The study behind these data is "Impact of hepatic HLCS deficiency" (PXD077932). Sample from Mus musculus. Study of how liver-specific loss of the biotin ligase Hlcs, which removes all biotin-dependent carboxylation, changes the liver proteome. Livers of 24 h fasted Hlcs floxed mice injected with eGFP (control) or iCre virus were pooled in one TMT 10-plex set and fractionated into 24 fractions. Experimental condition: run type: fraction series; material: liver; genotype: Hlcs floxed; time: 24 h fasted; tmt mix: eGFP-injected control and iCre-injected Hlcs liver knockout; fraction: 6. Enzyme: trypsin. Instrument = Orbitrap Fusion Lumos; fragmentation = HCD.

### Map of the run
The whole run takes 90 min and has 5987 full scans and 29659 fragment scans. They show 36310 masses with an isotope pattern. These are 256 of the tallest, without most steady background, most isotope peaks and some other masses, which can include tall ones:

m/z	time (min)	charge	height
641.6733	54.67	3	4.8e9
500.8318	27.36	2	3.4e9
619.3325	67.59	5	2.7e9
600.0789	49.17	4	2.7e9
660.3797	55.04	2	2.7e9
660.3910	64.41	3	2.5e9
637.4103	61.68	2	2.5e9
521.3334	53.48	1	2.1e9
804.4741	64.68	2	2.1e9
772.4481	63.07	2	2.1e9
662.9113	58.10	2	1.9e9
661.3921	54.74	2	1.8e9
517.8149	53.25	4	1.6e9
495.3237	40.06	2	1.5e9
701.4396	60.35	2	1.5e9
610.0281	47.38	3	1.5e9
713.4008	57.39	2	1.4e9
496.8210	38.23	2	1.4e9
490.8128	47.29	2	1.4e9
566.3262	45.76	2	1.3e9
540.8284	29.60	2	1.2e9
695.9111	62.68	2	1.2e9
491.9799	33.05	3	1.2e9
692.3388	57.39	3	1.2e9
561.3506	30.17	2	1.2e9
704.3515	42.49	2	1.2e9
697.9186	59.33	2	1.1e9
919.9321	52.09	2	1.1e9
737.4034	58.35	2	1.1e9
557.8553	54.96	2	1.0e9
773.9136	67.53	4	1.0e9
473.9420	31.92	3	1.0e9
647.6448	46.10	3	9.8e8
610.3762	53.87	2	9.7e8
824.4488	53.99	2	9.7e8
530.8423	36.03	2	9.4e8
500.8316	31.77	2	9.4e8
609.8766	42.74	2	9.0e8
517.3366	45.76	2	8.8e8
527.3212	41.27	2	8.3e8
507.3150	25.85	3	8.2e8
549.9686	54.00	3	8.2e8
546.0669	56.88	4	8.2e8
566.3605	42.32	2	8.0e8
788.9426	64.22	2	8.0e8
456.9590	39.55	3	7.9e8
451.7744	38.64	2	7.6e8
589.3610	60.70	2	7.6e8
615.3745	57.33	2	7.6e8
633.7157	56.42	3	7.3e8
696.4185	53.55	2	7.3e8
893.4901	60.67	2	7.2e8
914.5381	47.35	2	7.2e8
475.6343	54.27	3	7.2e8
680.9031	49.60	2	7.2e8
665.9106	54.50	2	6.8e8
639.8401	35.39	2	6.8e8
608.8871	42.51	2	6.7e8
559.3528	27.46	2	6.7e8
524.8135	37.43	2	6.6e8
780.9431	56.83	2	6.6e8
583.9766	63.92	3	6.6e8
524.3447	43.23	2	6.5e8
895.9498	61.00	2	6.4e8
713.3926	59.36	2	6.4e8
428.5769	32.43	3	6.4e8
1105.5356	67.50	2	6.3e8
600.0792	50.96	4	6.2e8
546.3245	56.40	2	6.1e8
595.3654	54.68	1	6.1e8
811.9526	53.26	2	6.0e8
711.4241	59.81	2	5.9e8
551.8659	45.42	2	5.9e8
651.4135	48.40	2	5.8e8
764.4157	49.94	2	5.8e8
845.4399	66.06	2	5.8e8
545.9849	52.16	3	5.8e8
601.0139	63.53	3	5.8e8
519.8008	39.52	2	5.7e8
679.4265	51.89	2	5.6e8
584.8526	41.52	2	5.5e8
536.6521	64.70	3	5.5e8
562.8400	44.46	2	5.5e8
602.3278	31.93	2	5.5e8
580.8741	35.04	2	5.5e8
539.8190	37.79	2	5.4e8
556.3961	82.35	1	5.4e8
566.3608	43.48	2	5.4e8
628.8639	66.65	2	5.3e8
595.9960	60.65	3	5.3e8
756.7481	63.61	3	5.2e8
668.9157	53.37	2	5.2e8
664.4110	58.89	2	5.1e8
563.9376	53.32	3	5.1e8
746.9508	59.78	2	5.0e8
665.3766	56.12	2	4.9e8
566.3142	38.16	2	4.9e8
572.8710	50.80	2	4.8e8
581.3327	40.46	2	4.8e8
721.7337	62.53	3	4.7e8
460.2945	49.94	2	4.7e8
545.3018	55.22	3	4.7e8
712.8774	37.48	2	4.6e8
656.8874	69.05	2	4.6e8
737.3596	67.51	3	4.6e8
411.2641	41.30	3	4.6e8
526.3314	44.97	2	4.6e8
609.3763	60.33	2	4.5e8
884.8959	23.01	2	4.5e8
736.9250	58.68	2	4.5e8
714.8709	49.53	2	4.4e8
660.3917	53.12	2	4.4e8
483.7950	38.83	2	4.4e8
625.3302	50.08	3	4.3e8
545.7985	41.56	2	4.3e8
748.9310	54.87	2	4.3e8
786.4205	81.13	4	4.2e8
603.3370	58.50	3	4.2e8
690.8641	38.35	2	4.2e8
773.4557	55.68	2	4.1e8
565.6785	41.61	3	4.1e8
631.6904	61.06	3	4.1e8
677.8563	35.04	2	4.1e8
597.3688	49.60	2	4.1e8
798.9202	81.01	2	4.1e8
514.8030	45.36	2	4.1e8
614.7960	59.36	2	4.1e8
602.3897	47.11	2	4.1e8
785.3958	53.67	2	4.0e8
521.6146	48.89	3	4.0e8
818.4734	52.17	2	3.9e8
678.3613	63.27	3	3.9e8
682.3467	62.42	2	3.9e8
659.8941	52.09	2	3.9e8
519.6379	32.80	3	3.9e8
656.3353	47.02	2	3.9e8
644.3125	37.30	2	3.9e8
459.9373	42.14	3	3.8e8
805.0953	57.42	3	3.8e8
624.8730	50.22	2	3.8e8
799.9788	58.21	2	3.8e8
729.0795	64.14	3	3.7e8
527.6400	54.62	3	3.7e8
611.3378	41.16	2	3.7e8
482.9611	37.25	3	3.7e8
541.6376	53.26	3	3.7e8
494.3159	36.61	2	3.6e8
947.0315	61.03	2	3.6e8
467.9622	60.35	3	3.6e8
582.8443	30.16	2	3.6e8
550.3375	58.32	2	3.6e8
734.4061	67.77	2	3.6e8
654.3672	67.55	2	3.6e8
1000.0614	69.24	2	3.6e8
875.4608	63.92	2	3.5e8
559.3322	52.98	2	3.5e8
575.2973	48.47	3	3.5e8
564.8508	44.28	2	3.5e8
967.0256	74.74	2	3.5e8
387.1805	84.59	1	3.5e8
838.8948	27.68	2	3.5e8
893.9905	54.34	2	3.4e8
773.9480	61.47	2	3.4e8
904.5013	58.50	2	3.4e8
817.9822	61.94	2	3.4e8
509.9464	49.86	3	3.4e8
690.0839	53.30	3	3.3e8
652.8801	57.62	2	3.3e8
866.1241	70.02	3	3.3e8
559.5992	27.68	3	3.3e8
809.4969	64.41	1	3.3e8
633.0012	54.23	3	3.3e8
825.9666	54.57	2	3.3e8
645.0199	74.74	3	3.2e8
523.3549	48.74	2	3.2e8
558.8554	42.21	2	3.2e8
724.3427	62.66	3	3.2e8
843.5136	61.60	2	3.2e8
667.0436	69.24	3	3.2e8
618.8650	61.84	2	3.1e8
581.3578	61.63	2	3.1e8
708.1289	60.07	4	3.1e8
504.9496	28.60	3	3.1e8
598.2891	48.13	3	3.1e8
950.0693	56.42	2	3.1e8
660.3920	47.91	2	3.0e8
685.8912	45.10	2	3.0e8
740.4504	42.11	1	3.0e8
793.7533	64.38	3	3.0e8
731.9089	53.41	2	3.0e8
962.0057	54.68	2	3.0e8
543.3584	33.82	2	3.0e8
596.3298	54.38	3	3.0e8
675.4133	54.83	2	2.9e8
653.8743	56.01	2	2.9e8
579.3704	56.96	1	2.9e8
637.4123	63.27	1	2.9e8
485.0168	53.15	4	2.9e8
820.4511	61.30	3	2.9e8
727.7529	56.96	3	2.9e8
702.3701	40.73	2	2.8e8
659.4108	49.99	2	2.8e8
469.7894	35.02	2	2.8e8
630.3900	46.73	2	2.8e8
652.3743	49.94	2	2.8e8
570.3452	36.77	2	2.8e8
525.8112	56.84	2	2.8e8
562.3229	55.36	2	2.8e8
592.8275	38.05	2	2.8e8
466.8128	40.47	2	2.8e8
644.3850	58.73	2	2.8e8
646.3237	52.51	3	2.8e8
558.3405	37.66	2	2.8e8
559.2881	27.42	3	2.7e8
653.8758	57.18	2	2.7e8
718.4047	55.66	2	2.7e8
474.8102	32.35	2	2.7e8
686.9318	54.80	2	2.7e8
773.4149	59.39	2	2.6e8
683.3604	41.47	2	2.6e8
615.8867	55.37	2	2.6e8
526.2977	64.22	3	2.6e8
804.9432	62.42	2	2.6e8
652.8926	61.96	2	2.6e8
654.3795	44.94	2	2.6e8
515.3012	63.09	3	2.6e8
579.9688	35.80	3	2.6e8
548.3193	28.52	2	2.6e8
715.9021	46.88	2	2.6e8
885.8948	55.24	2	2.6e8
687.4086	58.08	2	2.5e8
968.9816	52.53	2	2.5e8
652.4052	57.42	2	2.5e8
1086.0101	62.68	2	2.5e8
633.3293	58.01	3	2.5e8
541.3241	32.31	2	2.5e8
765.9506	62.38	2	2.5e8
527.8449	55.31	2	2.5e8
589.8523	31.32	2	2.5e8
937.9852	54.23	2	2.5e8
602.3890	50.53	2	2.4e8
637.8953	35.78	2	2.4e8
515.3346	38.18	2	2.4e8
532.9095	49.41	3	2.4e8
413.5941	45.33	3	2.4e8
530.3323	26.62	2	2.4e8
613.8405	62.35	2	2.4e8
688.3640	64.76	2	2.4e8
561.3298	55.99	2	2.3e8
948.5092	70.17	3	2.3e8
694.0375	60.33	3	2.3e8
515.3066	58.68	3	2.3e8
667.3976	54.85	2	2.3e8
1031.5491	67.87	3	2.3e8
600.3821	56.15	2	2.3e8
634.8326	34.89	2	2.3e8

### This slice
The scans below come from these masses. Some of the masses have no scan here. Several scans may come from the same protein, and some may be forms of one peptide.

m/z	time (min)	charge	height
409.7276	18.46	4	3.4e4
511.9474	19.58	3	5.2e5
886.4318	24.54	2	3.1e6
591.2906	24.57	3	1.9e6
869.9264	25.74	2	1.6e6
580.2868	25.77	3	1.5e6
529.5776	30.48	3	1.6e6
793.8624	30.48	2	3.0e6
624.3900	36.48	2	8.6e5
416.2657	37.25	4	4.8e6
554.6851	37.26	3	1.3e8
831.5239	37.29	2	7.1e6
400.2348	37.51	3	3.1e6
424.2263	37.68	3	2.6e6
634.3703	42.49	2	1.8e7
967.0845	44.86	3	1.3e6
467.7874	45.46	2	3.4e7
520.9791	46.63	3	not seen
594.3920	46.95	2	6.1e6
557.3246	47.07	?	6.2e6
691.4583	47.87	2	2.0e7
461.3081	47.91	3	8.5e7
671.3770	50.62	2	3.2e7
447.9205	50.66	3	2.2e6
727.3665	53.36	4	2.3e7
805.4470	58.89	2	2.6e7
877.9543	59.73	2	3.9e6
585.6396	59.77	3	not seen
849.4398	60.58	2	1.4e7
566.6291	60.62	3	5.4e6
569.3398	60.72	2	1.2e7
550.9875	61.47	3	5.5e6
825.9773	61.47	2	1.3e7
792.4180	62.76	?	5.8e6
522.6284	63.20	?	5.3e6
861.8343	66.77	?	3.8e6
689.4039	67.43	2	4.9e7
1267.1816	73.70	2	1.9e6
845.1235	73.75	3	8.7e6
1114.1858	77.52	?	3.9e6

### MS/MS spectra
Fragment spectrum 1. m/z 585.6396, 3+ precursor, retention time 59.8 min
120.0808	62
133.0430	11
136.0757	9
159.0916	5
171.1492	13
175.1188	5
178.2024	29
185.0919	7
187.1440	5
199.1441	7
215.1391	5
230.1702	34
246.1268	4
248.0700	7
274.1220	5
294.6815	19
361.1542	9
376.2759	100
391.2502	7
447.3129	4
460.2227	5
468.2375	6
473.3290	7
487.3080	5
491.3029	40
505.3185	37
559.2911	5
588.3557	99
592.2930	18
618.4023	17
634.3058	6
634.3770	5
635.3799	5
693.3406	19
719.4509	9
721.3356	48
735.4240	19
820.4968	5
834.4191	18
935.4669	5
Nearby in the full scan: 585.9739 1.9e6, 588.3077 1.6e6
Fragment matches:
120.0808  F immonium
133.0430  C(cam) immonium
171.1492  a2
199.1441  b2
230.1702  cleaved tag
246.1268  int C(cam)L-CO
248.0700  int SC(cam)
274.1220  int C(cam)L
294.6815  y3²⁺
361.1542  int SC(cam)L
376.2759  y1
460.2227  int VSC(cam)L
491.3029  y2
559.2911  b5
588.3557  y3
735.4240  y4
Proposed sequence: VVSC(cam)LSTC(cam)IFPDK(tmt)
Chance of being right: 0.99
From: GDP-L-fucose synthase (Gfus, P23591)

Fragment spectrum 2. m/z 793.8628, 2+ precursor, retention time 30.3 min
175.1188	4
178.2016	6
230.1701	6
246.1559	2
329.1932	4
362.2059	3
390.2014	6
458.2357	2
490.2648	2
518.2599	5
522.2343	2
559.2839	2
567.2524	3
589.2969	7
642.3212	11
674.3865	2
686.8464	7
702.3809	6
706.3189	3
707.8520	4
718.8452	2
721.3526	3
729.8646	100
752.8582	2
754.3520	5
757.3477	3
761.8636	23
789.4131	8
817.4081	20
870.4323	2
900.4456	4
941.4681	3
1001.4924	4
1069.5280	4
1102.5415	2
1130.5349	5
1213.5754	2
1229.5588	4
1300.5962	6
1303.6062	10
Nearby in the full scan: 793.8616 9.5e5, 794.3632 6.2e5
Fragment matches:
175.1188  y1
230.1701  cleaved tag
246.1559  y2
329.1932  y3-CH4SO
362.2059  a1
390.2014  b1
458.2357  y4-CH4SO
490.2648  a2
518.2599  b2
522.2343  y4
559.2839  y5-CH4SO
589.2969  b3
674.3865  a4
702.3809  b4
706.3189  y6-CH4SO
761.8636  precursor-CH4SO²⁺
789.4131  a5
817.4081  b5
900.4456  b6-CH4SO
1001.4924  b7-CH4SO
1130.5349  b8-CH4SO
Proposed sequence: (tmt)-C(cam)QALDM(ox)TEM(ox)AR
Chance of being right: 0.99
From: Kininogen-1 (Kng1, O08677)

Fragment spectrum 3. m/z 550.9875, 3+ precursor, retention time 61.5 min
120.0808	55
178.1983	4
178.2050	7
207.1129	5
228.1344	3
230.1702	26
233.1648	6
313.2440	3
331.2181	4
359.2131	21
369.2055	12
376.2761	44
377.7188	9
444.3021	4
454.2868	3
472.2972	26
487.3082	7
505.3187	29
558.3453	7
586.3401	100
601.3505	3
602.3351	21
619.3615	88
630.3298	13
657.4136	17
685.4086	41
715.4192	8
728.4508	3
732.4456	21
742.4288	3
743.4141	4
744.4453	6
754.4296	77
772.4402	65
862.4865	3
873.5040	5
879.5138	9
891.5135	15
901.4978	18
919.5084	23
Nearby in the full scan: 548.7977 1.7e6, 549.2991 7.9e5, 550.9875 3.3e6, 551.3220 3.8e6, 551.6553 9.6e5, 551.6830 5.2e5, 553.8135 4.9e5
Fragment matches:
120.0808  F immonium
228.1344  int LN
230.1702  cleaved tag
331.2181  a1
359.2131  b1
376.2761  y1
444.3021  a2
454.2868  b2-H2O
472.2972  b2
487.3082  y2-H2O
505.3187  y2
558.3453  a3
586.3401  b3
601.3505  y3-H2O
602.3351  y3-NH3
619.3615  y3
657.4136  a4
685.4086  b4
715.4192  y4-NH3
732.4456  y4
744.4453  a5
754.4296  b5-H2O
772.4402  b5
862.4865  y5-NH3
879.5138  y5
891.5135  a6
901.4978  b6-H2O
919.5084  b6
Proposed sequence: (tmt)-ELNVSFINEK(tmt)
Chance of being right: 0.99
From: Choline-phosphate cytidylyltransferase A (Pcyt1a, P49586) (or a close relative)

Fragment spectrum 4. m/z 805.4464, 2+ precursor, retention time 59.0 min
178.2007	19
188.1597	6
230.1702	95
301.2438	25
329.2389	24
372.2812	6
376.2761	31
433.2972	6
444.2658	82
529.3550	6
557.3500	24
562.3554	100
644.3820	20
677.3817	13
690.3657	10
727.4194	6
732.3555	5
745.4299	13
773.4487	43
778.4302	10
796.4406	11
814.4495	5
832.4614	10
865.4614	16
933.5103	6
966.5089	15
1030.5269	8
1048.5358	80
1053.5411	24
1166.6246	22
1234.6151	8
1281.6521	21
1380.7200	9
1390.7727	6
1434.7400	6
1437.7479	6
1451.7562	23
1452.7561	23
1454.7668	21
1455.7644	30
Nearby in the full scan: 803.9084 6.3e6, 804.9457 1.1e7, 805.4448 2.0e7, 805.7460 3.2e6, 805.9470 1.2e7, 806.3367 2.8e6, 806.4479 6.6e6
Fragment matches:
230.1702  cleaved tag
301.2438  a1
329.2389  b1
376.2761  y1
444.2658  b2
529.3550  a3
557.3500  b3
562.3554  y2
644.3820  b4
677.3817  y3
727.4194  b5-H2O
745.4299  b5
778.4302  y4
796.4406  precursor-H2O²⁺
814.4495  b6-H2O
832.4614  b6
865.4614  y5
933.5103  b7
966.5089  y6
1030.5269  b8-H2O
1048.5358  b8
1053.5411  y7
1166.6246  y8
1234.6151  b9
1281.6521  y9
Proposed sequence: (tmt)-VDLSTSTDWK(tmt)
Chance of being right: 0.99
From: ADP-ribose glycohydrolase MACROD1 (Macrod1, Q922B1)

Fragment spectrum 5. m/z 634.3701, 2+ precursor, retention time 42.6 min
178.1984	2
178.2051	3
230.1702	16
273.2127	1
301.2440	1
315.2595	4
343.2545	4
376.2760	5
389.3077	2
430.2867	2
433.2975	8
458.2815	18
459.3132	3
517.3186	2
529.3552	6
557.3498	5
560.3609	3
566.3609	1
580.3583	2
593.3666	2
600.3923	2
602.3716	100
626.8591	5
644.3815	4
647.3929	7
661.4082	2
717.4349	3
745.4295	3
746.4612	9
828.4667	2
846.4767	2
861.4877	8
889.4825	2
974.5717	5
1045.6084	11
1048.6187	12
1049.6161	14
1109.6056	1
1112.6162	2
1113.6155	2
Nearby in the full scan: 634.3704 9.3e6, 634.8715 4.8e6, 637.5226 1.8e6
Fragment matches:
230.1702  cleaved tag
315.2595  a1
343.2545  b1
376.2760  y1
430.2867  a2
458.2815  b2
459.3132  y2-CH4SO
529.3552  a3
557.3498  b3
560.3609  y3-CH4SO
602.3716  precursor-CH4SO²⁺
644.3815  b4
647.3929  y4-CH4SO
717.4349  a5
745.4295  b5
746.4612  y5-CH4SO
828.4667  b6-CH4SO
861.4877  y6-CH4SO
Proposed sequence: (tmt)-LDVSTM(ox)K(tmt)
Chance of being right: 0.99
From: Cytidine monophosphate-N-acetylneuraminic acid hydroxylase (Cmah, Q61419)

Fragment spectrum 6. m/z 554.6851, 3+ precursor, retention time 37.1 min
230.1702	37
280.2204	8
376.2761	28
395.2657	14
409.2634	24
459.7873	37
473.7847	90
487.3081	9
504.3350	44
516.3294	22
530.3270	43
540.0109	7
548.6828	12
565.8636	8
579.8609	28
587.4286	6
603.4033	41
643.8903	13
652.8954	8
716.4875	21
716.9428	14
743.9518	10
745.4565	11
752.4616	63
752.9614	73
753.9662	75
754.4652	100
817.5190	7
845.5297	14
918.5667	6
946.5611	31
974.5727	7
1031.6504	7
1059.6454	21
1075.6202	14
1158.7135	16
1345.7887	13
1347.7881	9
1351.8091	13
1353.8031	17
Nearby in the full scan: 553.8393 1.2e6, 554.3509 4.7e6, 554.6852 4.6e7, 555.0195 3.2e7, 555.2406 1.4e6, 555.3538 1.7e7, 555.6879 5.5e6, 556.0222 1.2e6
Fragment matches:
230.1702  cleaved tag
376.2761  y1
409.2634  b3²⁺
473.7847  b4²⁺
487.3081  y2-NH3
504.3350  y2
530.3270  b5²⁺
548.6828  precursor-H2O³⁺
579.8609  b6²⁺
587.4286  b1
603.4033  y3
643.8903  b7²⁺
716.4875  y4
817.5190  b3
845.5297  y5
918.5667  a4
946.5611  b4
974.5727  y6
1031.6504  a5
1059.6454  b5
1075.6202  y7
1158.7135  b6
Proposed sequence: (tmt)-K(tmt)TEEIVQK(tmt)
Chance of being right: 0.99
From: Peroxisomal carnitine O-octanoyltransferase (Crot, Q9DC50)

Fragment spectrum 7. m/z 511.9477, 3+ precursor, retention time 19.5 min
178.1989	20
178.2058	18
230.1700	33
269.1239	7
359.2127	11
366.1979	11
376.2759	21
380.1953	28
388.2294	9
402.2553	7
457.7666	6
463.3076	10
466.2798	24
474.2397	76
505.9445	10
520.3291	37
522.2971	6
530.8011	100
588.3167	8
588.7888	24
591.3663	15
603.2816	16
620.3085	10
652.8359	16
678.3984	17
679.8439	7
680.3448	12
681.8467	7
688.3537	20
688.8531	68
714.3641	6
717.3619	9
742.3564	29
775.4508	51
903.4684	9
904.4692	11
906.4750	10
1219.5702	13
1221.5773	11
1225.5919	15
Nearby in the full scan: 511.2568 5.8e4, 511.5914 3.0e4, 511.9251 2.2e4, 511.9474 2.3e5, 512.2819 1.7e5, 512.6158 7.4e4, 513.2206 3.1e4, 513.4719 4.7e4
Fragment matches:
230.1700  cleaved tag
359.2127  b1
376.2759  y1
380.1953  b4²⁺
388.2294  y6²⁺
457.7666  y7-NH3²⁺
463.3076  y2
466.2798  y7²⁺
474.2397  b2
505.9445  precursor-H2O³⁺
520.3291  y3
530.8011  y8²⁺
588.3167  y9²⁺
591.3663  y4
603.2816  b3
678.3984  y5
742.3564  b4-NH3
775.4508  y6
Proposed sequence: (tmt)-EN(deam)ERPSAGSK(tmt)
Chance of being right: 0.99
From: Signal recognition particle subunit SRP68 (Srp68, Q8BMA6)

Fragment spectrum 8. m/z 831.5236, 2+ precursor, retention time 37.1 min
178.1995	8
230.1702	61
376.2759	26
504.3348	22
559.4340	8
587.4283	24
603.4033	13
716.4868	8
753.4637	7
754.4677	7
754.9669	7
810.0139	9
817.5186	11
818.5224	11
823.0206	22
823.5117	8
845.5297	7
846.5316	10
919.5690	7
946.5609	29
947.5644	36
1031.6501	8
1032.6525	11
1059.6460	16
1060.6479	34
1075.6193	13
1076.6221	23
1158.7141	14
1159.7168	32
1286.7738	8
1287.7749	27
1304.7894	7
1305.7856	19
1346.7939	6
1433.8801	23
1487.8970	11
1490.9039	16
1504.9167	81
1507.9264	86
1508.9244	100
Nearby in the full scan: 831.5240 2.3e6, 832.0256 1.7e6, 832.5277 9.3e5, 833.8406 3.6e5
The same neutral mass as scan 6, in a different charge state and at about the same time. The peaks in common include that scan's b5, b6, y1, y2, y3, y4, y5 and y7.
Fragment matches:
230.1702  cleaved tag
376.2759  y1
504.3348  y2
559.4340  a1
587.4283  b1
603.4033  y3
716.4868  y4
817.5186  b3
818.5224  b3+i
845.5297  y5
946.5609  b4
1031.6501  a5
1059.6460  b5
1075.6193  y7
1158.7141  b6
1286.7738  b7
Proposed sequence: (tmt)-K(tmt)TEEIVQK(tmt)
Chance of being right: 0.99
From: Peroxisomal carnitine O-octanoyltransferase (Crot, Q9DC50)

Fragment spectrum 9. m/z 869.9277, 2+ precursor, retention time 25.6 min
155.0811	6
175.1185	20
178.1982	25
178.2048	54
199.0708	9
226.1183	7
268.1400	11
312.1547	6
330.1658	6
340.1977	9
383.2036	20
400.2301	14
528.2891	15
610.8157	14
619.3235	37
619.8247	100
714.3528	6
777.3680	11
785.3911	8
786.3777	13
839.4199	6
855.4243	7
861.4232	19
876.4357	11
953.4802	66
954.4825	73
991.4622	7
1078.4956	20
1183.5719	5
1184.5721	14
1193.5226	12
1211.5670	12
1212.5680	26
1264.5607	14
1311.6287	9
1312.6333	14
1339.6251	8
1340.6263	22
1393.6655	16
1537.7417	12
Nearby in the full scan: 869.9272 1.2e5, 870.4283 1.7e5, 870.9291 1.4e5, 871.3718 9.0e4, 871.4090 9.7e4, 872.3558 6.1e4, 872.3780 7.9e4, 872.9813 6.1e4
Fragment matches:
155.0811  int PG
175.1185  y1
199.0708  b2-H2O
226.1183  int QP
312.1547  b3-H2O
330.1658  b3
383.2036  y4-NH3
400.2301  y4
528.2891  y5
610.8157  y12-NH3²⁺
619.3235  y12²⁺
714.3528  y7
785.3911  y8
786.3777  b7
953.4802  y10
954.4825  y10+i
1183.5719  a12
1211.5670  b12
1311.6287  a13
1312.6333  a13+i
1339.6251  b13
Proposed sequence: (ac)-SSLGDQRPAAGEQPGAR
Chance of being right: 0.99
From: Cytochrome P450 2U1 (Cyp2u1, Q9CX98)

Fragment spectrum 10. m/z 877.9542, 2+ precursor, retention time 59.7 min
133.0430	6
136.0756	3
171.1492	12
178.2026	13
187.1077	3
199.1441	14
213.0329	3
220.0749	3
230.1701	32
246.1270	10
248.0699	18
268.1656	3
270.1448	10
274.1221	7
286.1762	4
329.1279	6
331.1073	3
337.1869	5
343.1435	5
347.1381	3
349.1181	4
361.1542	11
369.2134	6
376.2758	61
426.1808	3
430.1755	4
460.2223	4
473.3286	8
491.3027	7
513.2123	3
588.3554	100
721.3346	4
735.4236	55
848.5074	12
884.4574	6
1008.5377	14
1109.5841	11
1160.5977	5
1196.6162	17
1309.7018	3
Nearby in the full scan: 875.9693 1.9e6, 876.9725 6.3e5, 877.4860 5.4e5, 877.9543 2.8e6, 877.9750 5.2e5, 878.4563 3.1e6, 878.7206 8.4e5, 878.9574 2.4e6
The same neutral mass as scan 1, at another charge and at about the same time. Shared peaks include that scan's b2, y1, y2, y3 and y4.
Fragment matches:
133.0430  C(cam) immonium
171.1492  a2
187.1077  int VS
199.1441  b2
220.0749  int SC(cam)-CO
230.1701  cleaved tag
246.1270  int C(cam)L-CO
248.0699  int SC(cam)
268.1656  b3-H2O
274.1221  int C(cam)L
286.1762  b3
329.1279  int VSC(cam)-H2O
331.1073  int STC(cam)-H2O
343.1435  int SC(cam)L-H2O
347.1381  int VSC(cam)
349.1181  int STC(cam)
361.1542  int SC(cam)L
376.2758  y1
460.2223  int VSC(cam)L
491.3027  y2
588.3554  y3
735.4236  y4
848.5074  y5
1008.5377  y6
1109.5841  y7
1196.6162  y8
1309.7018  y9
Proposed sequence: VVSC(cam)LSTC(cam)IFPDK(tmt)
Chance of being right: 0.99
From: GDP-L-fucose synthase (Gfus, P23591)

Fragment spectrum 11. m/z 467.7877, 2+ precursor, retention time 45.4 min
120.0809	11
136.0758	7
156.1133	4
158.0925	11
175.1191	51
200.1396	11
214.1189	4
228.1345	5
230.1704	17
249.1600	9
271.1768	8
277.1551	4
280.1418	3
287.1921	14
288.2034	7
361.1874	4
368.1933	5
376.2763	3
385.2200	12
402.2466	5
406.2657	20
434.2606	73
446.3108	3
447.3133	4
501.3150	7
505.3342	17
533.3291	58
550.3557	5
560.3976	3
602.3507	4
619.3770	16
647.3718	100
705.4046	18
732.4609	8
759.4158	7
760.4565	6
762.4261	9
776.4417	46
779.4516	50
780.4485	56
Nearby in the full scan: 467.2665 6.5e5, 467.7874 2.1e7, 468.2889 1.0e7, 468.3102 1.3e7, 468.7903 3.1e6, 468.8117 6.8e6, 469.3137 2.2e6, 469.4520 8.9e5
Fragment matches: no assignments
Proposed sequence: unknown

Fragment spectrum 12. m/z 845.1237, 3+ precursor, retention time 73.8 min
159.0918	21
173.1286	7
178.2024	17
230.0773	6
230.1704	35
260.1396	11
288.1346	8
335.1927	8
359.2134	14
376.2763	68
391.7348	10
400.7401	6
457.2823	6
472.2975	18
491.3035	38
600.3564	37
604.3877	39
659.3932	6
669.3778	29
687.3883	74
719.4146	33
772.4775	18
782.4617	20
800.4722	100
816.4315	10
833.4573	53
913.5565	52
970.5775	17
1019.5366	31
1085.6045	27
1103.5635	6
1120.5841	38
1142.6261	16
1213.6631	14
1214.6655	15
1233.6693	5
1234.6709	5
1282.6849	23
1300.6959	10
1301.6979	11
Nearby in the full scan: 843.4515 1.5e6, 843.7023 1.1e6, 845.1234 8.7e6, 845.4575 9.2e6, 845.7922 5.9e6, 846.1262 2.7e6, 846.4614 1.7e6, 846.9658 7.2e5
Fragment matches:
159.0918  W immonium
230.0773  int ND
230.1704  cleaved tag
260.1396  int TW-CO
288.1346  int TW
359.2134  b1
376.2763  y1
472.2975  b2
491.3035  y2
600.3564  b3
604.3877  y3
659.3932  a4
669.3778  b4-H2O
687.3883  b4
719.4146  y4
772.4775  a5
782.4617  b5-H2O
800.4722  b5
816.4315  y5-NH3
833.4573  y5
913.5565  b6
970.5775  b7
1019.5366  y6
1085.6045  b8
1103.5635  y7-NH3
1120.5841  y7
1142.6261  b9
1213.6631  b10
1214.6655  b10+i
1233.6693  y8
1234.6709  y8+i
1282.6849  b11-H2O
1300.6959  b11
1301.6979  b11+i
Proposed sequence: (tmt)-EIQSLLGDGASITWNDLDK(tmt)
Chance of being right: 0.99
From: Cytochrome P450 4A12B (Cyp4a12b, A2A974)

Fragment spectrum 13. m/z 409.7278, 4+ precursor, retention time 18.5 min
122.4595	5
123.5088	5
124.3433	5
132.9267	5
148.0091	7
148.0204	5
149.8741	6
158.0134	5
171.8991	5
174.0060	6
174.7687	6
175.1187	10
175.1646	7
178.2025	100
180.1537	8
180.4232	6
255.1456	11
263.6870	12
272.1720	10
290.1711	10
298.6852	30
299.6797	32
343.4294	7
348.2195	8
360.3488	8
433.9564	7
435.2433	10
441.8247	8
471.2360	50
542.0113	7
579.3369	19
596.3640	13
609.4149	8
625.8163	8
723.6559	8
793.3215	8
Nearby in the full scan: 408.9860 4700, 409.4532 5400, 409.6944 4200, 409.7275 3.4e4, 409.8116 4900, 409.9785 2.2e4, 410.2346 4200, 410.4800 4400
Fragment matches:
175.1187  y1
255.1456  y2-NH3
272.1720  y2
290.1711  y5-NH3²⁺
298.6852  y5²⁺
299.6797  b3²⁺
348.2195  y6²⁺
471.2360  b8²⁺
579.3369  y5-NH3
596.3640  y5
625.8163  y13²⁺
Proposed sequence: (tmt)-RPDGGGGDVPARPR
Chance of being right: 0.90
From: Serine/threonine-protein kinase 35 (Stk35, Q80ZW0)

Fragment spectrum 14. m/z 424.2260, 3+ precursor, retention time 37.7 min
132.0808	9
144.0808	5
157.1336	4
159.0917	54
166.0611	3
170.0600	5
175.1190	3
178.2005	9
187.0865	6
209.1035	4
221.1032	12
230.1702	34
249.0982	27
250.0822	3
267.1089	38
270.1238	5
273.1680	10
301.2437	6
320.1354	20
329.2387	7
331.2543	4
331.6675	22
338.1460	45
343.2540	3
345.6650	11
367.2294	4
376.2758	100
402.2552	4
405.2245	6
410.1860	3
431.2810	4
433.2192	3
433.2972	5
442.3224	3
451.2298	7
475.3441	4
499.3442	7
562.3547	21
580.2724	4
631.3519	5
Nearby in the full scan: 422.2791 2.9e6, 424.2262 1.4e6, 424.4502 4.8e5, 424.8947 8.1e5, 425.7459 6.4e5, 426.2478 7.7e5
Fragment matches:
159.0917  W immonium
209.1035  int HA
230.1702  cleaved tag
249.0982  b2-H2O
267.1089  b2
273.1680  y2-NH3²⁺
320.1354  b3-H2O
338.1460  b3
376.2758  y1
433.2192  b4-H2O
451.2298  b4
562.3547  y2
580.2724  b5
Proposed sequence: EHAIEEWK(tmt)
Chance of being right: 0.99
From: Mitogen-activated protein kinase 9 (Mapk9, Q9WTU6)

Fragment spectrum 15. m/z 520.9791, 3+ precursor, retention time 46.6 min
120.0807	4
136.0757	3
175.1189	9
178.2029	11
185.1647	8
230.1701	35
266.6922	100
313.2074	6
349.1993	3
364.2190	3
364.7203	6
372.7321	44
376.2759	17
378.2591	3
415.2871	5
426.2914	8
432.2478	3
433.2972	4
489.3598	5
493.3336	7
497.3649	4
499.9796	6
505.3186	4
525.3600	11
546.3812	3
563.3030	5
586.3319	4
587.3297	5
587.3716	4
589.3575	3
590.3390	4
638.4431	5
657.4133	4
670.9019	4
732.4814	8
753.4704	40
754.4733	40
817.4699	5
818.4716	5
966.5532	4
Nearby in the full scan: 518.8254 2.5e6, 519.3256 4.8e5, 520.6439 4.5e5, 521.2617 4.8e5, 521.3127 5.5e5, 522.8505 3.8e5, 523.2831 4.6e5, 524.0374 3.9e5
Fragment matches:
175.1189  y1
230.1701  cleaved tag
266.6922  y2²⁺
364.2190  y4-NH3²⁺
372.7321  y4²⁺
426.2914  b2-CH4SO
525.3600  b3-CH4SO
589.3575  b3
638.4431  b4-CH4SO
753.4704  b5-CH4SO
817.4699  b5
818.4716  b5+i
Proposed sequence: (tmt)-M(ox)LVIDPDK(tmt)R
Chance of being right: 0.85
From: Mitogen-activated protein kinase 9 (Mapk9, Q9WTU6)

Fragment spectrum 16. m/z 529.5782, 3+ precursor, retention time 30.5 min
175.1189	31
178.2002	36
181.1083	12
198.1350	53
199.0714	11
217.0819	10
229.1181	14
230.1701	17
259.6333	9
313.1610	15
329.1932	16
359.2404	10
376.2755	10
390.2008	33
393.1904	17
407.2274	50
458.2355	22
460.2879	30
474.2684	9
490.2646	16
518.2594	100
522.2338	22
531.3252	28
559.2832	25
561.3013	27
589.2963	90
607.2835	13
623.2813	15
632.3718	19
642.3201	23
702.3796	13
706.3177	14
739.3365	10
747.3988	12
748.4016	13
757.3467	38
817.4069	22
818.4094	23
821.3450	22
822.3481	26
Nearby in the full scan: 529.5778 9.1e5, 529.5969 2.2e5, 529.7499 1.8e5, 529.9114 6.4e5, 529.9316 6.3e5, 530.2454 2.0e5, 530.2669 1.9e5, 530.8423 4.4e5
Same neutral mass as scan 2, at another charge and at about the same time. Recurring here: scan 2's b1, b2, b3, b4, b5, y1 and y4.
Fragment matches:
175.1189  y1
230.1701  cleaved tag
329.1932  y3-CH4SO
390.2008  b1
393.1904  y3
458.2355  y4-CH4SO
490.2646  a2
518.2594  b2
522.2338  y4
559.2832  y5-CH4SO
561.3013  a3
589.2963  b3
623.2813  y5
702.3796  b4
706.3177  y6-CH4SO
817.4069  b5
818.4094  b5+i
821.3450  y7-CH4SO
Proposed sequence: (tmt)-C(cam)QALDM(ox)TEM(ox)AR
Chance of being right: 0.99
From: Kininogen-1 (Kng1, O08677)

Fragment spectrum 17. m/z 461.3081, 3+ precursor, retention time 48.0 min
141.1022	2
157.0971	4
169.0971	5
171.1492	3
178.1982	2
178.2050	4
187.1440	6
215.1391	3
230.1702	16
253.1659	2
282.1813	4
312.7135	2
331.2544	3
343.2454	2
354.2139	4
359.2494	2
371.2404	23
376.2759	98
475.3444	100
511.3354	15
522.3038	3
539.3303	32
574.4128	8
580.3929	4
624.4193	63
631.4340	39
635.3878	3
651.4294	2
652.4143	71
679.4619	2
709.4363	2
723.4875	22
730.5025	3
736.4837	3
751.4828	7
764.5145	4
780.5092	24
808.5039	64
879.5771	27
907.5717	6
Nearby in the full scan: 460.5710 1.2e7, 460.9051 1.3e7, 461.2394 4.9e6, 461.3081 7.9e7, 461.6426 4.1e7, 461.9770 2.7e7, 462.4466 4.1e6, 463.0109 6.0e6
Fragment matches:
141.1022  int PA-CO
157.0971  int VG
169.0971  int PA
187.1440  a2
215.1391  b2
230.1702  cleaved tag
282.1813  int PAL
343.2454  a3
354.2139  b3-NH3
359.2494  y1-NH3
371.2404  b3
376.2759  y1
475.3444  y2
511.3354  a5
522.3038  b5-NH3
539.3303  b5
574.4128  y3
624.4193  a6
631.4340  y4
635.3878  b6-NH3
652.4143  b6
723.4875  a7
730.5025  y5
751.4828  b7
780.5092  a8
808.5039  b8
879.5771  a9
907.5717  b9
Proposed sequence: TLRPALVGVVK(tmt)
Chance of being right: 0.99
From: GrpE protein homolog 1, mitochondrial (Grpel1, Q99LP6)

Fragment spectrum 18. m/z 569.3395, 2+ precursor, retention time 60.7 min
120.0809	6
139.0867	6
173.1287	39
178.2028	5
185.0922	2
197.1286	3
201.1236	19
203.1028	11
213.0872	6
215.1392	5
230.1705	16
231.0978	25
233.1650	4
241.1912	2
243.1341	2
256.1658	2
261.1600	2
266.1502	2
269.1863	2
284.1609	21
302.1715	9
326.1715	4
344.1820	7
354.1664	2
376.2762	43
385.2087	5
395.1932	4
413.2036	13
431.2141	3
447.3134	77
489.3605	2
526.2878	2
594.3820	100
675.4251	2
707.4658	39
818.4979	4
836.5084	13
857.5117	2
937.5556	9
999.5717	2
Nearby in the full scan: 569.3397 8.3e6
Fragment matches:
120.0809  F immonium
173.1287  a2
197.1286  int LT-H2O
201.1236  b2
203.1028  int TE-CO
213.0872  int TE-H2O
215.1392  int LT
230.1705  cleaved tag
231.0978  int TE
233.1650  int LF-CO
243.1341  int EL
261.1600  int LF
284.1609  b3-H2O
302.1715  b3
326.1715  int LTE-H2O
344.1820  int LTE
376.2762  y1
413.2036  b4-H2O
431.2141  b4
447.3134  y2
526.2878  b5-H2O
594.3820  y3
707.4658  y4
818.4979  y5-H2O
836.5084  y5
937.5556  y6
Proposed sequence: SLTELFAK(tmt)
Chance of being right: 0.99
From: CCA tRNA nucleotidyltransferase 1, mitochondrial (Trnt1, Q8K1J6)

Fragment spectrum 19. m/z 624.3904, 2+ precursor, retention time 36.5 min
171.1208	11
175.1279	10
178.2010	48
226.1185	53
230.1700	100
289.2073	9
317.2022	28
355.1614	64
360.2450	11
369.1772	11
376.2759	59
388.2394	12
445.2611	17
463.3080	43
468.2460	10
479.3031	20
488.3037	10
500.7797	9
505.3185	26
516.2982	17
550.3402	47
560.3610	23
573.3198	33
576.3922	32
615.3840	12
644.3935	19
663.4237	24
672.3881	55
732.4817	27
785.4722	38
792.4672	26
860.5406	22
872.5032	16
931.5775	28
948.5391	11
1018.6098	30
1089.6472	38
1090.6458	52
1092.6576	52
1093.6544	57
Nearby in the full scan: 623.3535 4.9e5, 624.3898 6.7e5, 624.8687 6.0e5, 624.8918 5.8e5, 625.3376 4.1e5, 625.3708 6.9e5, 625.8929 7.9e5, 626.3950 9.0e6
Fragment matches:
230.1700  cleaved tag
289.2073  a1
317.2022  b1
360.2450  a2
376.2759  y1
388.2394  b2
445.2611  b3
463.3080  y2
488.3037  a4
516.2982  b4
573.3198  b5
576.3922  y3
615.3840  precursor-H2O²⁺
644.3935  a6
672.3881  b6
732.4817  y5
785.4722  b7
860.5406  y7
872.5032  b8
931.5775  y8
Proposed sequence: (tmt)-SAGAGVISK(tmt)
Chance of being right: 0.99
From: 60S ribosomal export protein NMD3 (Nmd3, Q99L48)

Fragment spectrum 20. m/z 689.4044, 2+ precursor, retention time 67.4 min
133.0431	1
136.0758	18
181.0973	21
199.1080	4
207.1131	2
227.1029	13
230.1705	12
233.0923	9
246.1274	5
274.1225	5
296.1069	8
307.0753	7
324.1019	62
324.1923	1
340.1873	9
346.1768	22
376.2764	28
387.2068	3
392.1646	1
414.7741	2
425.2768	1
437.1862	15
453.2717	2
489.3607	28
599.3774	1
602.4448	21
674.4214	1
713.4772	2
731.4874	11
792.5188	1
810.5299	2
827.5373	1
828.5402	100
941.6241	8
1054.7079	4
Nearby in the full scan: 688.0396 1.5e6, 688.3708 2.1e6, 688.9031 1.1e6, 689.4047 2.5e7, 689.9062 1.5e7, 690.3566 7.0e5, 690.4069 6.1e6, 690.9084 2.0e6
Fragment matches:
133.0431  C(cam) immonium
136.0758  Y immonium
199.1080  int PE-CO
227.1029  int PE
230.1705  cleaved tag
246.1274  int C(cam)L-CO
274.1225  int C(cam)L
296.1069  a2
324.1019  b2
340.1873  int LPE
376.2764  y1
387.2068  int C(cam)LL
414.7741  y5²⁺
437.1862  b3
453.2717  int LLPE
489.3607  y2
602.4448  y3
713.4772  y4-H2O
731.4874  y4
810.5299  y5-H2O
828.5402  y5
941.6241  y6
1054.7079  y7
Proposed sequence: YC(cam)LLPEILK(tmt)
Chance of being right: 0.99
From: Phytanoyl-CoA dioxygenase, peroxisomal (Phyh, O35386)

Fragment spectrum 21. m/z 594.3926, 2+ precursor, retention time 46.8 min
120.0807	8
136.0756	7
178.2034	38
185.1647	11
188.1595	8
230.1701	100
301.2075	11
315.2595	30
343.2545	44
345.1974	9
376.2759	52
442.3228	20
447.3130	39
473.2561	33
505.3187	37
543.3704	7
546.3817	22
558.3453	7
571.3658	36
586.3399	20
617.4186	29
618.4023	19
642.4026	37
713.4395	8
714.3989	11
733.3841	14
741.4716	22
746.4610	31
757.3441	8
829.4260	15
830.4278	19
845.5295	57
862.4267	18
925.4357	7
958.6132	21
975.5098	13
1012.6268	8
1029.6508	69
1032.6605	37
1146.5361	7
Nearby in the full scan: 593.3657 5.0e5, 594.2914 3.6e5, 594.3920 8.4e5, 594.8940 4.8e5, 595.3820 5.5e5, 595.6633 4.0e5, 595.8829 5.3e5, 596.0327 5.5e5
Fragment matches: no assignments
Proposed sequence: none found

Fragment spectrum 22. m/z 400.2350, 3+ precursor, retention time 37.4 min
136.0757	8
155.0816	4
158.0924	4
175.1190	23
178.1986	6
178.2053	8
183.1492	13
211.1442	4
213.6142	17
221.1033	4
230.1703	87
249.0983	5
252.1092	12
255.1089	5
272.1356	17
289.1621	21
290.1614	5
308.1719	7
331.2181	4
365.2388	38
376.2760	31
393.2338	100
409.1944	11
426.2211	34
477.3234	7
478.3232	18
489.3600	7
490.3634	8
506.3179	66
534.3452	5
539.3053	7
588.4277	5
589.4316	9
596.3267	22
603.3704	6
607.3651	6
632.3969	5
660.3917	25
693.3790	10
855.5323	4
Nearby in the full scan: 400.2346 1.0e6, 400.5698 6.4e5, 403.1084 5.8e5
Fragment matches:
136.0757  Y immonium
155.0816  int PG
158.0924  y1-NH3
175.1190  y1
183.1492  int LP-CO
211.1442  int LP
213.6142  y3²⁺
230.1703  cleaved tag
252.1092  int HN
272.1356  y2-NH3
289.1621  y2
308.1719  int GIH
365.2388  a1
393.2338  b1
409.1944  y3-NH3
426.2211  y3
478.3232  a2
506.3179  b2
539.3053  y4
596.3267  y5
603.3704  b3
632.3969  a4
660.3917  b4
693.3790  y6
Proposed sequence: (tmt)-YLPGIHNR
Chance of being right: 0.99
From: Cytochrome P450 2C70 (Cyp2c70, Q91W64)

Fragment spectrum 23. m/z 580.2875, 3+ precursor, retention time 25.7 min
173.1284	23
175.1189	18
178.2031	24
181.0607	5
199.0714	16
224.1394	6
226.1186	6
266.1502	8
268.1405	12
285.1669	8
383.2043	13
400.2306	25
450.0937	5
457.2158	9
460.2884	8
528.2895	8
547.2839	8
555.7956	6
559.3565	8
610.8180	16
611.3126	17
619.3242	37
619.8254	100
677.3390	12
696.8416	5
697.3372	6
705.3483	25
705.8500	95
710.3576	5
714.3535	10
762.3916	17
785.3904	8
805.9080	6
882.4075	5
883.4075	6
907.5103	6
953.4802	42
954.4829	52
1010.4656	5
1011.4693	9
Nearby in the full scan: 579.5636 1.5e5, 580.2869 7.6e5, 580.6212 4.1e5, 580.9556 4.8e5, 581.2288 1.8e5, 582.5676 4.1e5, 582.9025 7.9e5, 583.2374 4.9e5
The same neutral mass as scan 9, in a different charge state and at about the same time. Shared peaks include scan 9's y1, y4, y5, y7, y8, y10 and y12²⁺.
Fragment matches:
175.1189  y1
199.0714  b2-H2O
226.1186  int QP
285.1669  y3-H2O
383.2043  y4-NH3
400.2306  y4
457.2158  int GDQR
528.2895  y5
619.3242  y12²⁺
696.8416  y14-NH3²⁺
697.3372  y14-NH3²⁺+i
705.3483  y14²⁺
714.3535  y7
785.3904  y8
953.4802  y10
Proposed sequence: (ac)-SSLGDQRPAAGEQPGAR
Chance of being right: 0.99
From: Cytochrome P450 2U1 (Cyp2u1, Q9CX98)

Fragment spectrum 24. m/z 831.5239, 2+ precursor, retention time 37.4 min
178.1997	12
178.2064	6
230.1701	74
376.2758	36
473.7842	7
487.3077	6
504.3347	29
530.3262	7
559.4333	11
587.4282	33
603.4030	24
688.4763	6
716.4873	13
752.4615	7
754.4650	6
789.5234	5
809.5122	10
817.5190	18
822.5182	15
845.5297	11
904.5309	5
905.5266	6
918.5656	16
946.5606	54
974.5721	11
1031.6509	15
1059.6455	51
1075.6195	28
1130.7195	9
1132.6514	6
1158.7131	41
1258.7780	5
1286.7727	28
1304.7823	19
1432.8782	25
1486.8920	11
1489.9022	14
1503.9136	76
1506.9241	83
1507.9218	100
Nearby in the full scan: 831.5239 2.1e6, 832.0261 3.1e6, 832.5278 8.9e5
The same neutral mass as scan 6, at another charge and at about the same time. Recurring here: scan 6's b6, y1, y2, y3, y4, y5, y6 and y7.
Fragment matches:
230.1701  cleaved tag
376.2758  y1
473.7842  b4²⁺
487.3077  y2-NH3
504.3347  y2
530.3262  b5²⁺
559.4333  a1
587.4282  b1
603.4030  y3
688.4763  b2
716.4873  y4
789.5234  a3
817.5190  b3
822.5182  precursor-H2O²⁺
845.5297  y5
918.5656  a4
946.5606  b4
974.5721  y6
1031.6509  a5
1059.6455  b5
1075.6195  y7
1130.7195  a6
1158.7131  b6
1258.7780  a7
1286.7727  b7
Proposed sequence: (tmt)-K(tmt)TEEIVQK(tmt)
Chance of being right: 0.99
From: Peroxisomal carnitine O-octanoyltransferase (Crot, Q9DC50)

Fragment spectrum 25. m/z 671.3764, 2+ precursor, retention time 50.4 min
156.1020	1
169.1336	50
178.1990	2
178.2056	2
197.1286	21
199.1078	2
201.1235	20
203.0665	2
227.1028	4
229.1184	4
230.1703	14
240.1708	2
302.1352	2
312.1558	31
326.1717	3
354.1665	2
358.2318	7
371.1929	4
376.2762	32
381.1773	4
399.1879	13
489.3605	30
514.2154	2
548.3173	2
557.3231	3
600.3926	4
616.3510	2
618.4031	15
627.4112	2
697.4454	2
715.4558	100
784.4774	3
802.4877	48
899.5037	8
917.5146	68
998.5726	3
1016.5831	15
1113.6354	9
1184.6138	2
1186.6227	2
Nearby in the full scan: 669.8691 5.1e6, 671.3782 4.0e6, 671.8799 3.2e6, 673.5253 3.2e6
Fragment matches:
169.1336  int PV-CO
197.1286  int PV
199.1078  int PE-CO
201.1235  a2
203.0665  int DS
227.1028  int PE
229.1184  b2
230.1703  cleaved tag
302.1352  int VDS
312.1558  int PVD
326.1717  b3
376.2762  y1
399.1879  int PVDS
489.3605  y2
548.3173  y8-H2O²⁺
557.3231  y8²⁺
600.3926  y3-H2O
618.4031  y3
697.4454  y4-H2O
715.4558  y4
784.4774  y5-H2O
802.4877  y5
899.5037  y6-H2O
917.5146  y6
998.5726  y7-H2O
1016.5831  y7
1113.6354  y8
Proposed sequence: DIPVDSPELK(tmt)
Chance of being right: 0.99
From: Kininogen-1 (Kng1, O08677)

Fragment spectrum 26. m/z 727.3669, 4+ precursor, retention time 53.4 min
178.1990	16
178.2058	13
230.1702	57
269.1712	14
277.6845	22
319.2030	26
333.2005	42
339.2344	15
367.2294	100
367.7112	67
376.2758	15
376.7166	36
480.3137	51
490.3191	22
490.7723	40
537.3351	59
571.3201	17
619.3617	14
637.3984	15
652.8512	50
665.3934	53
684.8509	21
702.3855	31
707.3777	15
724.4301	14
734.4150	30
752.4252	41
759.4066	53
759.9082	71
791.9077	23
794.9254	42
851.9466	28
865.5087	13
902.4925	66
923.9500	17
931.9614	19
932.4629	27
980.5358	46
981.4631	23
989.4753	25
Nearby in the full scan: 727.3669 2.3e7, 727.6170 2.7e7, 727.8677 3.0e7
Fragment matches:
230.1702  cleaved tag
269.1712  b3²⁺
333.2005  b4²⁺
339.2344  a1
367.2294  b1
367.7112  b5-H2O²⁺
376.2758  y1
376.7166  b5²⁺
480.3137  b2
490.3191  y2
490.7723  b7²⁺
537.3351  b3
619.3617  y3
637.3984  a4
652.8512  y8-CH4SO²⁺
665.3934  b4
684.8509  y8²⁺
724.4301  a5
734.4150  b5-H2O
752.4252  b5
865.5087  b6
902.4925  y5
980.5358  b7
Proposed sequence: (tmt)-HLGQSLDC(cam)NANVYM(ox)RPWENK(tmt)
Chance of being right: 0.99
From: Kininogen-1 (Kng1, O08677)

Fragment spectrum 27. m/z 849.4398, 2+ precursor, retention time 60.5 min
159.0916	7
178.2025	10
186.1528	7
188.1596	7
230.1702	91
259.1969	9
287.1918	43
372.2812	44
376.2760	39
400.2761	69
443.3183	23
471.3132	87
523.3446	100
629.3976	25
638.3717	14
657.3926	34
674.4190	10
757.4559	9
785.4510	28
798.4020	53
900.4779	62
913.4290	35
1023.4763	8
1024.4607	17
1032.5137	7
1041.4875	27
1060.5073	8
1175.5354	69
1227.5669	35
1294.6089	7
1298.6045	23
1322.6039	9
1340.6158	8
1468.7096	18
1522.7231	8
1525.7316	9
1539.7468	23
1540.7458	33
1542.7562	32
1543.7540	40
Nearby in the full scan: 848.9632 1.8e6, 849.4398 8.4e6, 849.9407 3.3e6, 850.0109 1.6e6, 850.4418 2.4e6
Fragment matches:
159.0916  W immonium
230.1702  cleaved tag
259.1969  a1
287.1918  b1
372.2812  a2
376.2760  y1
400.2761  b2
443.3183  a3
471.3132  b3
523.3446  y2
629.3976  a4
638.3717  y3
657.3926  b4
757.4559  a5
785.4510  b5
798.4020  y4
900.4779  b6
913.4290  y5
1023.4763  y6-H2O
1024.4607  y6-NH3
1032.5137  a7
1041.4875  y6
1060.5073  b7
1175.5354  b8
1227.5669  y7
1294.6089  a9
1298.6045  y8
1322.6039  b9
Proposed sequence: (tmt)-GLAWQDC(cam)DFK(tmt)
Chance of being right: 0.99
From: Kininogen-1 (Kng1, O08677)

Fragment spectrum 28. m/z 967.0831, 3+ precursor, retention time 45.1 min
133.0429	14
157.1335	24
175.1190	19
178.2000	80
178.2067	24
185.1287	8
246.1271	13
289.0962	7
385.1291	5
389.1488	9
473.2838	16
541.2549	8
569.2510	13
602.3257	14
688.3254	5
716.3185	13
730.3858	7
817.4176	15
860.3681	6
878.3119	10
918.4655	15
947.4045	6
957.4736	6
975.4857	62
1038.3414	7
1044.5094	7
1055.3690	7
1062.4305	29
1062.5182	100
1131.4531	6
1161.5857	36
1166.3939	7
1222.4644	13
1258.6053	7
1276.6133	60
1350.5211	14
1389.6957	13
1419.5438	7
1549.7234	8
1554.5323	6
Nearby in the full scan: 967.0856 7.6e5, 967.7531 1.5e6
Fragment matches:
133.0429  C(cam) immonium
157.1335  a2
175.1190  y1
185.1287  b2
289.0962  int C(cam)Q
385.1291  int SC(cam)H
389.1488  int C(cam)ID
473.2838  y4
541.2549  a5
569.2510  b5
602.3257  y5
688.3254  a6
716.3185  b6
730.3858  y6
817.4176  y7
860.3681  b8
918.4655  y8
947.4045  b9
957.4736  y9-H2O
975.4857  y9
1044.5094  y10-H2O
1062.4305  b10
1062.5182  y10
1161.5857  y11
1222.4644  b11
1258.6053  y12-H2O
1276.6133  y12
1350.5211  b12
1389.6957  y13
1549.7234  y14
Proposed sequence: AISC(cam)HFGSSDC(cam)QC(cam)IDVSGTSQENIAR
Chance of being right: 0.99
From: Phytanoyl-CoA dioxygenase, peroxisomal (Phyh, O35386)

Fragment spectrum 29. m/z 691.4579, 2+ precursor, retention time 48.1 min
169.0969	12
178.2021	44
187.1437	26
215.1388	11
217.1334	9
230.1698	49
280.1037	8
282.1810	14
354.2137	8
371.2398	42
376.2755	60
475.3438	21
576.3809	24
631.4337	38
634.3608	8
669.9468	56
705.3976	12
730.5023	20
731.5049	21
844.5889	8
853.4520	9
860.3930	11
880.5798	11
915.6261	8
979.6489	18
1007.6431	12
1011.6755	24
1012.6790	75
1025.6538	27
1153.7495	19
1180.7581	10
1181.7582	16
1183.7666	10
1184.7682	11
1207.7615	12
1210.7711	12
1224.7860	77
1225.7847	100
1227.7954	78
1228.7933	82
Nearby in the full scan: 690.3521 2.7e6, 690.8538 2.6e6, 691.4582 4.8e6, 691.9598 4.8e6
The same neutral mass as scan 17, at another charge and at about the same time. Recurring here: scan 17's b2, b3, y1, y2, y4 and y5.
Fragment matches:
187.1437  a2
215.1388  b2
230.1698  cleaved tag
282.1810  int PAL
354.2137  b3-NH3
371.2398  b3
376.2755  y1
475.3438  y2
631.4337  y4
730.5023  y5
1011.6755  y8
Proposed sequence: TLRPALVGVVK(tmt)
Chance of being right: 0.99
From: GrpE protein homolog 1, mitochondrial (Grpel1, Q99LP6)

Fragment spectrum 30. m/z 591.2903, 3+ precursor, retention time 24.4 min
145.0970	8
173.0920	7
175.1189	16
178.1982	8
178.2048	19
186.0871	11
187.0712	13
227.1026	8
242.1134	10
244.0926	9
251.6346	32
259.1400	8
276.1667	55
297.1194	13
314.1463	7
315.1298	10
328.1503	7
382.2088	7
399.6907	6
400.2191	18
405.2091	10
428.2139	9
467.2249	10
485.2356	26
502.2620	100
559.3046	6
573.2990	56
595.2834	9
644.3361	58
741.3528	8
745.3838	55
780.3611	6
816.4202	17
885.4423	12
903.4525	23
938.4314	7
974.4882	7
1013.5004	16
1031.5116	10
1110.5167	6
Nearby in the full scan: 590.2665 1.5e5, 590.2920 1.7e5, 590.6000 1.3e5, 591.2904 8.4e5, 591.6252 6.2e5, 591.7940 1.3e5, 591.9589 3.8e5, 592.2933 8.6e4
Fragment matches:
145.0970  int AT-CO
173.0920  int AT
175.1189  y1
186.0871  int GQ
187.0712  int GE
227.1026  int PE
244.0926  int GEG
251.6346  y4²⁺
259.1400  y2-NH3
276.1667  y2
297.1194  b4-H2O
314.1463  int GQQ
315.1298  b4
328.1503  int PET
400.2191  a5
405.2091  y3
428.2139  b5
467.2249  b6-H2O
485.2356  b6
502.2620  y4
573.2990  y5
595.2834  b7-H2O
644.3361  y6
741.3528  b8
745.3838  y7
780.3611  b9-H2O
816.4202  y8
885.4423  y9-H2O
903.4525  y9
938.4314  b11-H2O
974.4882  y10
1013.5004  y11-H2O
1031.5116  y11
1110.5167  b13-H2O
Proposed sequence: AGEGLGQQGASATAAPETR
Chance of being right: 0.99
From: Ras-related protein Rab-32 (Rab32, Q9CZE3)

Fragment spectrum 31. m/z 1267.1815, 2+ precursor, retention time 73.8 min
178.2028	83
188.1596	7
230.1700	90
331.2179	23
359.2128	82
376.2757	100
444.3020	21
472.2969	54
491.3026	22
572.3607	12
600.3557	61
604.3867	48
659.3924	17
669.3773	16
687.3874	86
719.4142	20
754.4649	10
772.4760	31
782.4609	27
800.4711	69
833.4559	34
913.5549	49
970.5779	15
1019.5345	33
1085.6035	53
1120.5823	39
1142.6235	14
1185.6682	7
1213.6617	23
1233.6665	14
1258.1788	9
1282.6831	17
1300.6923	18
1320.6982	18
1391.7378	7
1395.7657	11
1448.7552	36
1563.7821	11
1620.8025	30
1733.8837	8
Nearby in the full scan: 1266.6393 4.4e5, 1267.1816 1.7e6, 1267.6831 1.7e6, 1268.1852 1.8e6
The same neutral mass as scan 12, at another charge and at about the same time. Shared peaks include that scan's y1, y2, y3, y4, y5, y6, y7 and y8.
Fragment matches:
230.1700  cleaved tag
331.2179  a1
359.2128  b1
376.2757  y1
444.3020  a2
472.2969  b2
491.3026  y2
572.3607  a3
600.3557  b3
604.3867  y3
659.3924  a4
669.3773  b4-H2O
687.3874  b4
719.4142  y4
772.4760  a5
782.4609  b5-H2O
800.4711  b5
833.4559  y5
913.5549  b6
970.5779  b7
1019.5345  y6
1085.6035  b8
1120.5823  y7
1142.6235  b9
1185.6682  a10
1213.6617  b10
1233.6665  y8
1258.1788  precursor-H2O²⁺
1282.6831  b11-H2O
1300.6923  b11
1320.6982  y9
1391.7378  y10
1395.7657  b12-H2O
1448.7552  y11
1563.7821  y12
1620.8025  y13
1733.8837  y14
Proposed sequence: (tmt)-EIQSLLGDGASITWNDLDK(tmt)
Chance of being right: 0.99
From: Cytochrome P450 4A12B (Cyp4a12b, A2A974)

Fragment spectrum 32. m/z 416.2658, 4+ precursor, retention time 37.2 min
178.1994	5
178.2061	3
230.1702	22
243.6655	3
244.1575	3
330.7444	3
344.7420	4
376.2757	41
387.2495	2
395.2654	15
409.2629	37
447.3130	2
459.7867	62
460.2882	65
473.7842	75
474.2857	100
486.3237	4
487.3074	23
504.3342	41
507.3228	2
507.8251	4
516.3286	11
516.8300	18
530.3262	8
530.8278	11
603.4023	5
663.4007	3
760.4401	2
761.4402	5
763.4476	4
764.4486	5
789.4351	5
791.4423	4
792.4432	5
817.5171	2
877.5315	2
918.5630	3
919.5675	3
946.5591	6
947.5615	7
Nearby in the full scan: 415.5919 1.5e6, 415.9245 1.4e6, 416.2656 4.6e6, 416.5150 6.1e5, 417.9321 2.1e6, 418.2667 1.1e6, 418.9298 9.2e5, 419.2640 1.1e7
Same neutral mass as scan 6, at another charge and at about the same time. Recurring here: scan 6's b3, b3²⁺, b4, b4²⁺, b5²⁺, y1, y2 and y3.
Fragment matches:
230.1702  cleaved tag
244.1575  y2-NH3²⁺
344.7420  b2²⁺
376.2757  y1
409.2629  b3²⁺
473.7842  b4²⁺
486.3237  y2-H2O
487.3074  y2-NH3
504.3342  y2
530.3262  b5²⁺
603.4023  y3
817.5171  b3
918.5630  a4
946.5591  b4
Proposed sequence: (tmt)-K(tmt)TEEIVQK(tmt)
Chance of being right: 0.99
From: Peroxisomal carnitine O-octanoyltransferase (Crot, Q9DC50)

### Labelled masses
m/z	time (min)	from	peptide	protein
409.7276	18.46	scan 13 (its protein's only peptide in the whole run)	(tmt)-RPDGGGGDVPARPR	Stk35 (rests on one peptide)
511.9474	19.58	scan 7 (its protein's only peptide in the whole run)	(tmt)-EN(deam)ERPSAGSK(tmt)	Srp68 (rests on one peptide)
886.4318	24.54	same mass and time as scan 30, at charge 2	AGEGLGQQGASATAAPETR	Rab32
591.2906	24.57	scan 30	AGEGLGQQGASATAAPETR	Rab32
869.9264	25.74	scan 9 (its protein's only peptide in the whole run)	(ac)-SSLGDQRPAAGEQPGAR	Cyp2u1 (rests on one peptide)
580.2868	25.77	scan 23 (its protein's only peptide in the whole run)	(ac)-SSLGDQRPAAGEQPGAR	Cyp2u1 (rests on one peptide)
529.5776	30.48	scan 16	(tmt)-C(cam)QALDM(ox)TEM(ox)AR	Kng1
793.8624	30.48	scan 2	(tmt)-C(cam)QALDM(ox)TEM(ox)AR	Kng1
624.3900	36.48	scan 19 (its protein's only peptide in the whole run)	(tmt)-SAGAGVISK(tmt)	Nmd3 (rests on one peptide)
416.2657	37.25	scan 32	(tmt)-K(tmt)TEEIVQK(tmt)	Crot
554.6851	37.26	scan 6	(tmt)-K(tmt)TEEIVQK(tmt)	Crot
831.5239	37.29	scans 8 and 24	(tmt)-K(tmt)TEEIVQK(tmt)	Crot
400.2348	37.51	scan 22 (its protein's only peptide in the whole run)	(tmt)-YLPGIHNR	Cyp2c70 (rests on one peptide)
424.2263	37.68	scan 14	EHAIEEWK(tmt)	Mapk9
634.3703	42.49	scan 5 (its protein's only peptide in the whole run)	(tmt)-LDVSTM(ox)K(tmt)	Cmah (rests on one peptide)
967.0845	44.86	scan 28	AISC(cam)HFGSSDC(cam)QC(cam)IDVSGTSQENIAR	Phyh
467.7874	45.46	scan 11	not assigned	-
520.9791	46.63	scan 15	(tmt)-M(ox)LVIDPDK(tmt)R	Mapk9
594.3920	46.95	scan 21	not assigned	-
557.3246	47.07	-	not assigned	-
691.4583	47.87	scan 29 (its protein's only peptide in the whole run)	TLRPALVGVVK(tmt)	Grpel1 (rests on one peptide)
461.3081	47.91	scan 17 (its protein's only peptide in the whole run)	TLRPALVGVVK(tmt)	Grpel1 (rests on one peptide)
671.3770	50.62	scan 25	DIPVDSPELK(tmt)	Kng1
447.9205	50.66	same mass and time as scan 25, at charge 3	DIPVDSPELK(tmt)	Kng1
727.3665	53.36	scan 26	(tmt)-HLGQSLDC(cam)NANVYM(ox)RPWENK(tmt)	Kng1
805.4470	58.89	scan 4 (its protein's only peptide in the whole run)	(tmt)-VDLSTSTDWK(tmt)	Macrod1 (rests on one peptide)
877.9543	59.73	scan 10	VVSC(cam)LSTC(cam)IFPDK(tmt)	Gfus
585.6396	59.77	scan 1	VVSC(cam)LSTC(cam)IFPDK(tmt)	Gfus
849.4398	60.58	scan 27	(tmt)-GLAWQDC(cam)DFK(tmt)	Kng1
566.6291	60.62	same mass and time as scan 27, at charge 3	(tmt)-GLAWQDC(cam)DFK(tmt)	Kng1
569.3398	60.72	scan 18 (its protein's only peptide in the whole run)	SLTELFAK(tmt)	Trnt1 (rests on one peptide)
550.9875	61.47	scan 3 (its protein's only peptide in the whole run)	(tmt)-ELNVSFINEK(tmt)	Pcyt1a (or a close relative) (rests on one peptide)
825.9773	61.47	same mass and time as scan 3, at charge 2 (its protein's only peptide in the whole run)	(tmt)-ELNVSFINEK(tmt)	Pcyt1a (or a close relative) (rests on one peptide)
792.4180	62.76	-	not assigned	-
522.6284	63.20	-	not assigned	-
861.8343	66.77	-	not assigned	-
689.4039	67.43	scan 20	YC(cam)LLPEILK(tmt)	Phyh
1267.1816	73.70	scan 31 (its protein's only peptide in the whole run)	(tmt)-EIQSLLGDGASITWNDLDK(tmt)	Cyp4a12b (rests on one peptide)
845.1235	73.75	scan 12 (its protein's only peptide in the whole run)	(tmt)-EIQSLLGDGASITWNDLDK(tmt)	Cyp4a12b (rests on one peptide)
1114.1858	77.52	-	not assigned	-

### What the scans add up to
- Scans 2, 16, 25, 26 and 27: 4 peptides of Kininogen-1 (Kng1, O08677). These scans cover residues 88-97, 269-278, 343-362 and 369-379 of its 661 residues.
- Scans 14 and 15: 2 peptides of Mitogen-activated protein kinase 9 (Mapk9, Q9WTU6). These scans cover residues 301-309 and 346-353 of its 423 residues.
- Scans 20 and 28: 2 peptides of Phytanoyl-CoA dioxygenase, peroxisomal (Phyh, O35386). These scans cover residues 133-141 and 277-302 of its 338 residues.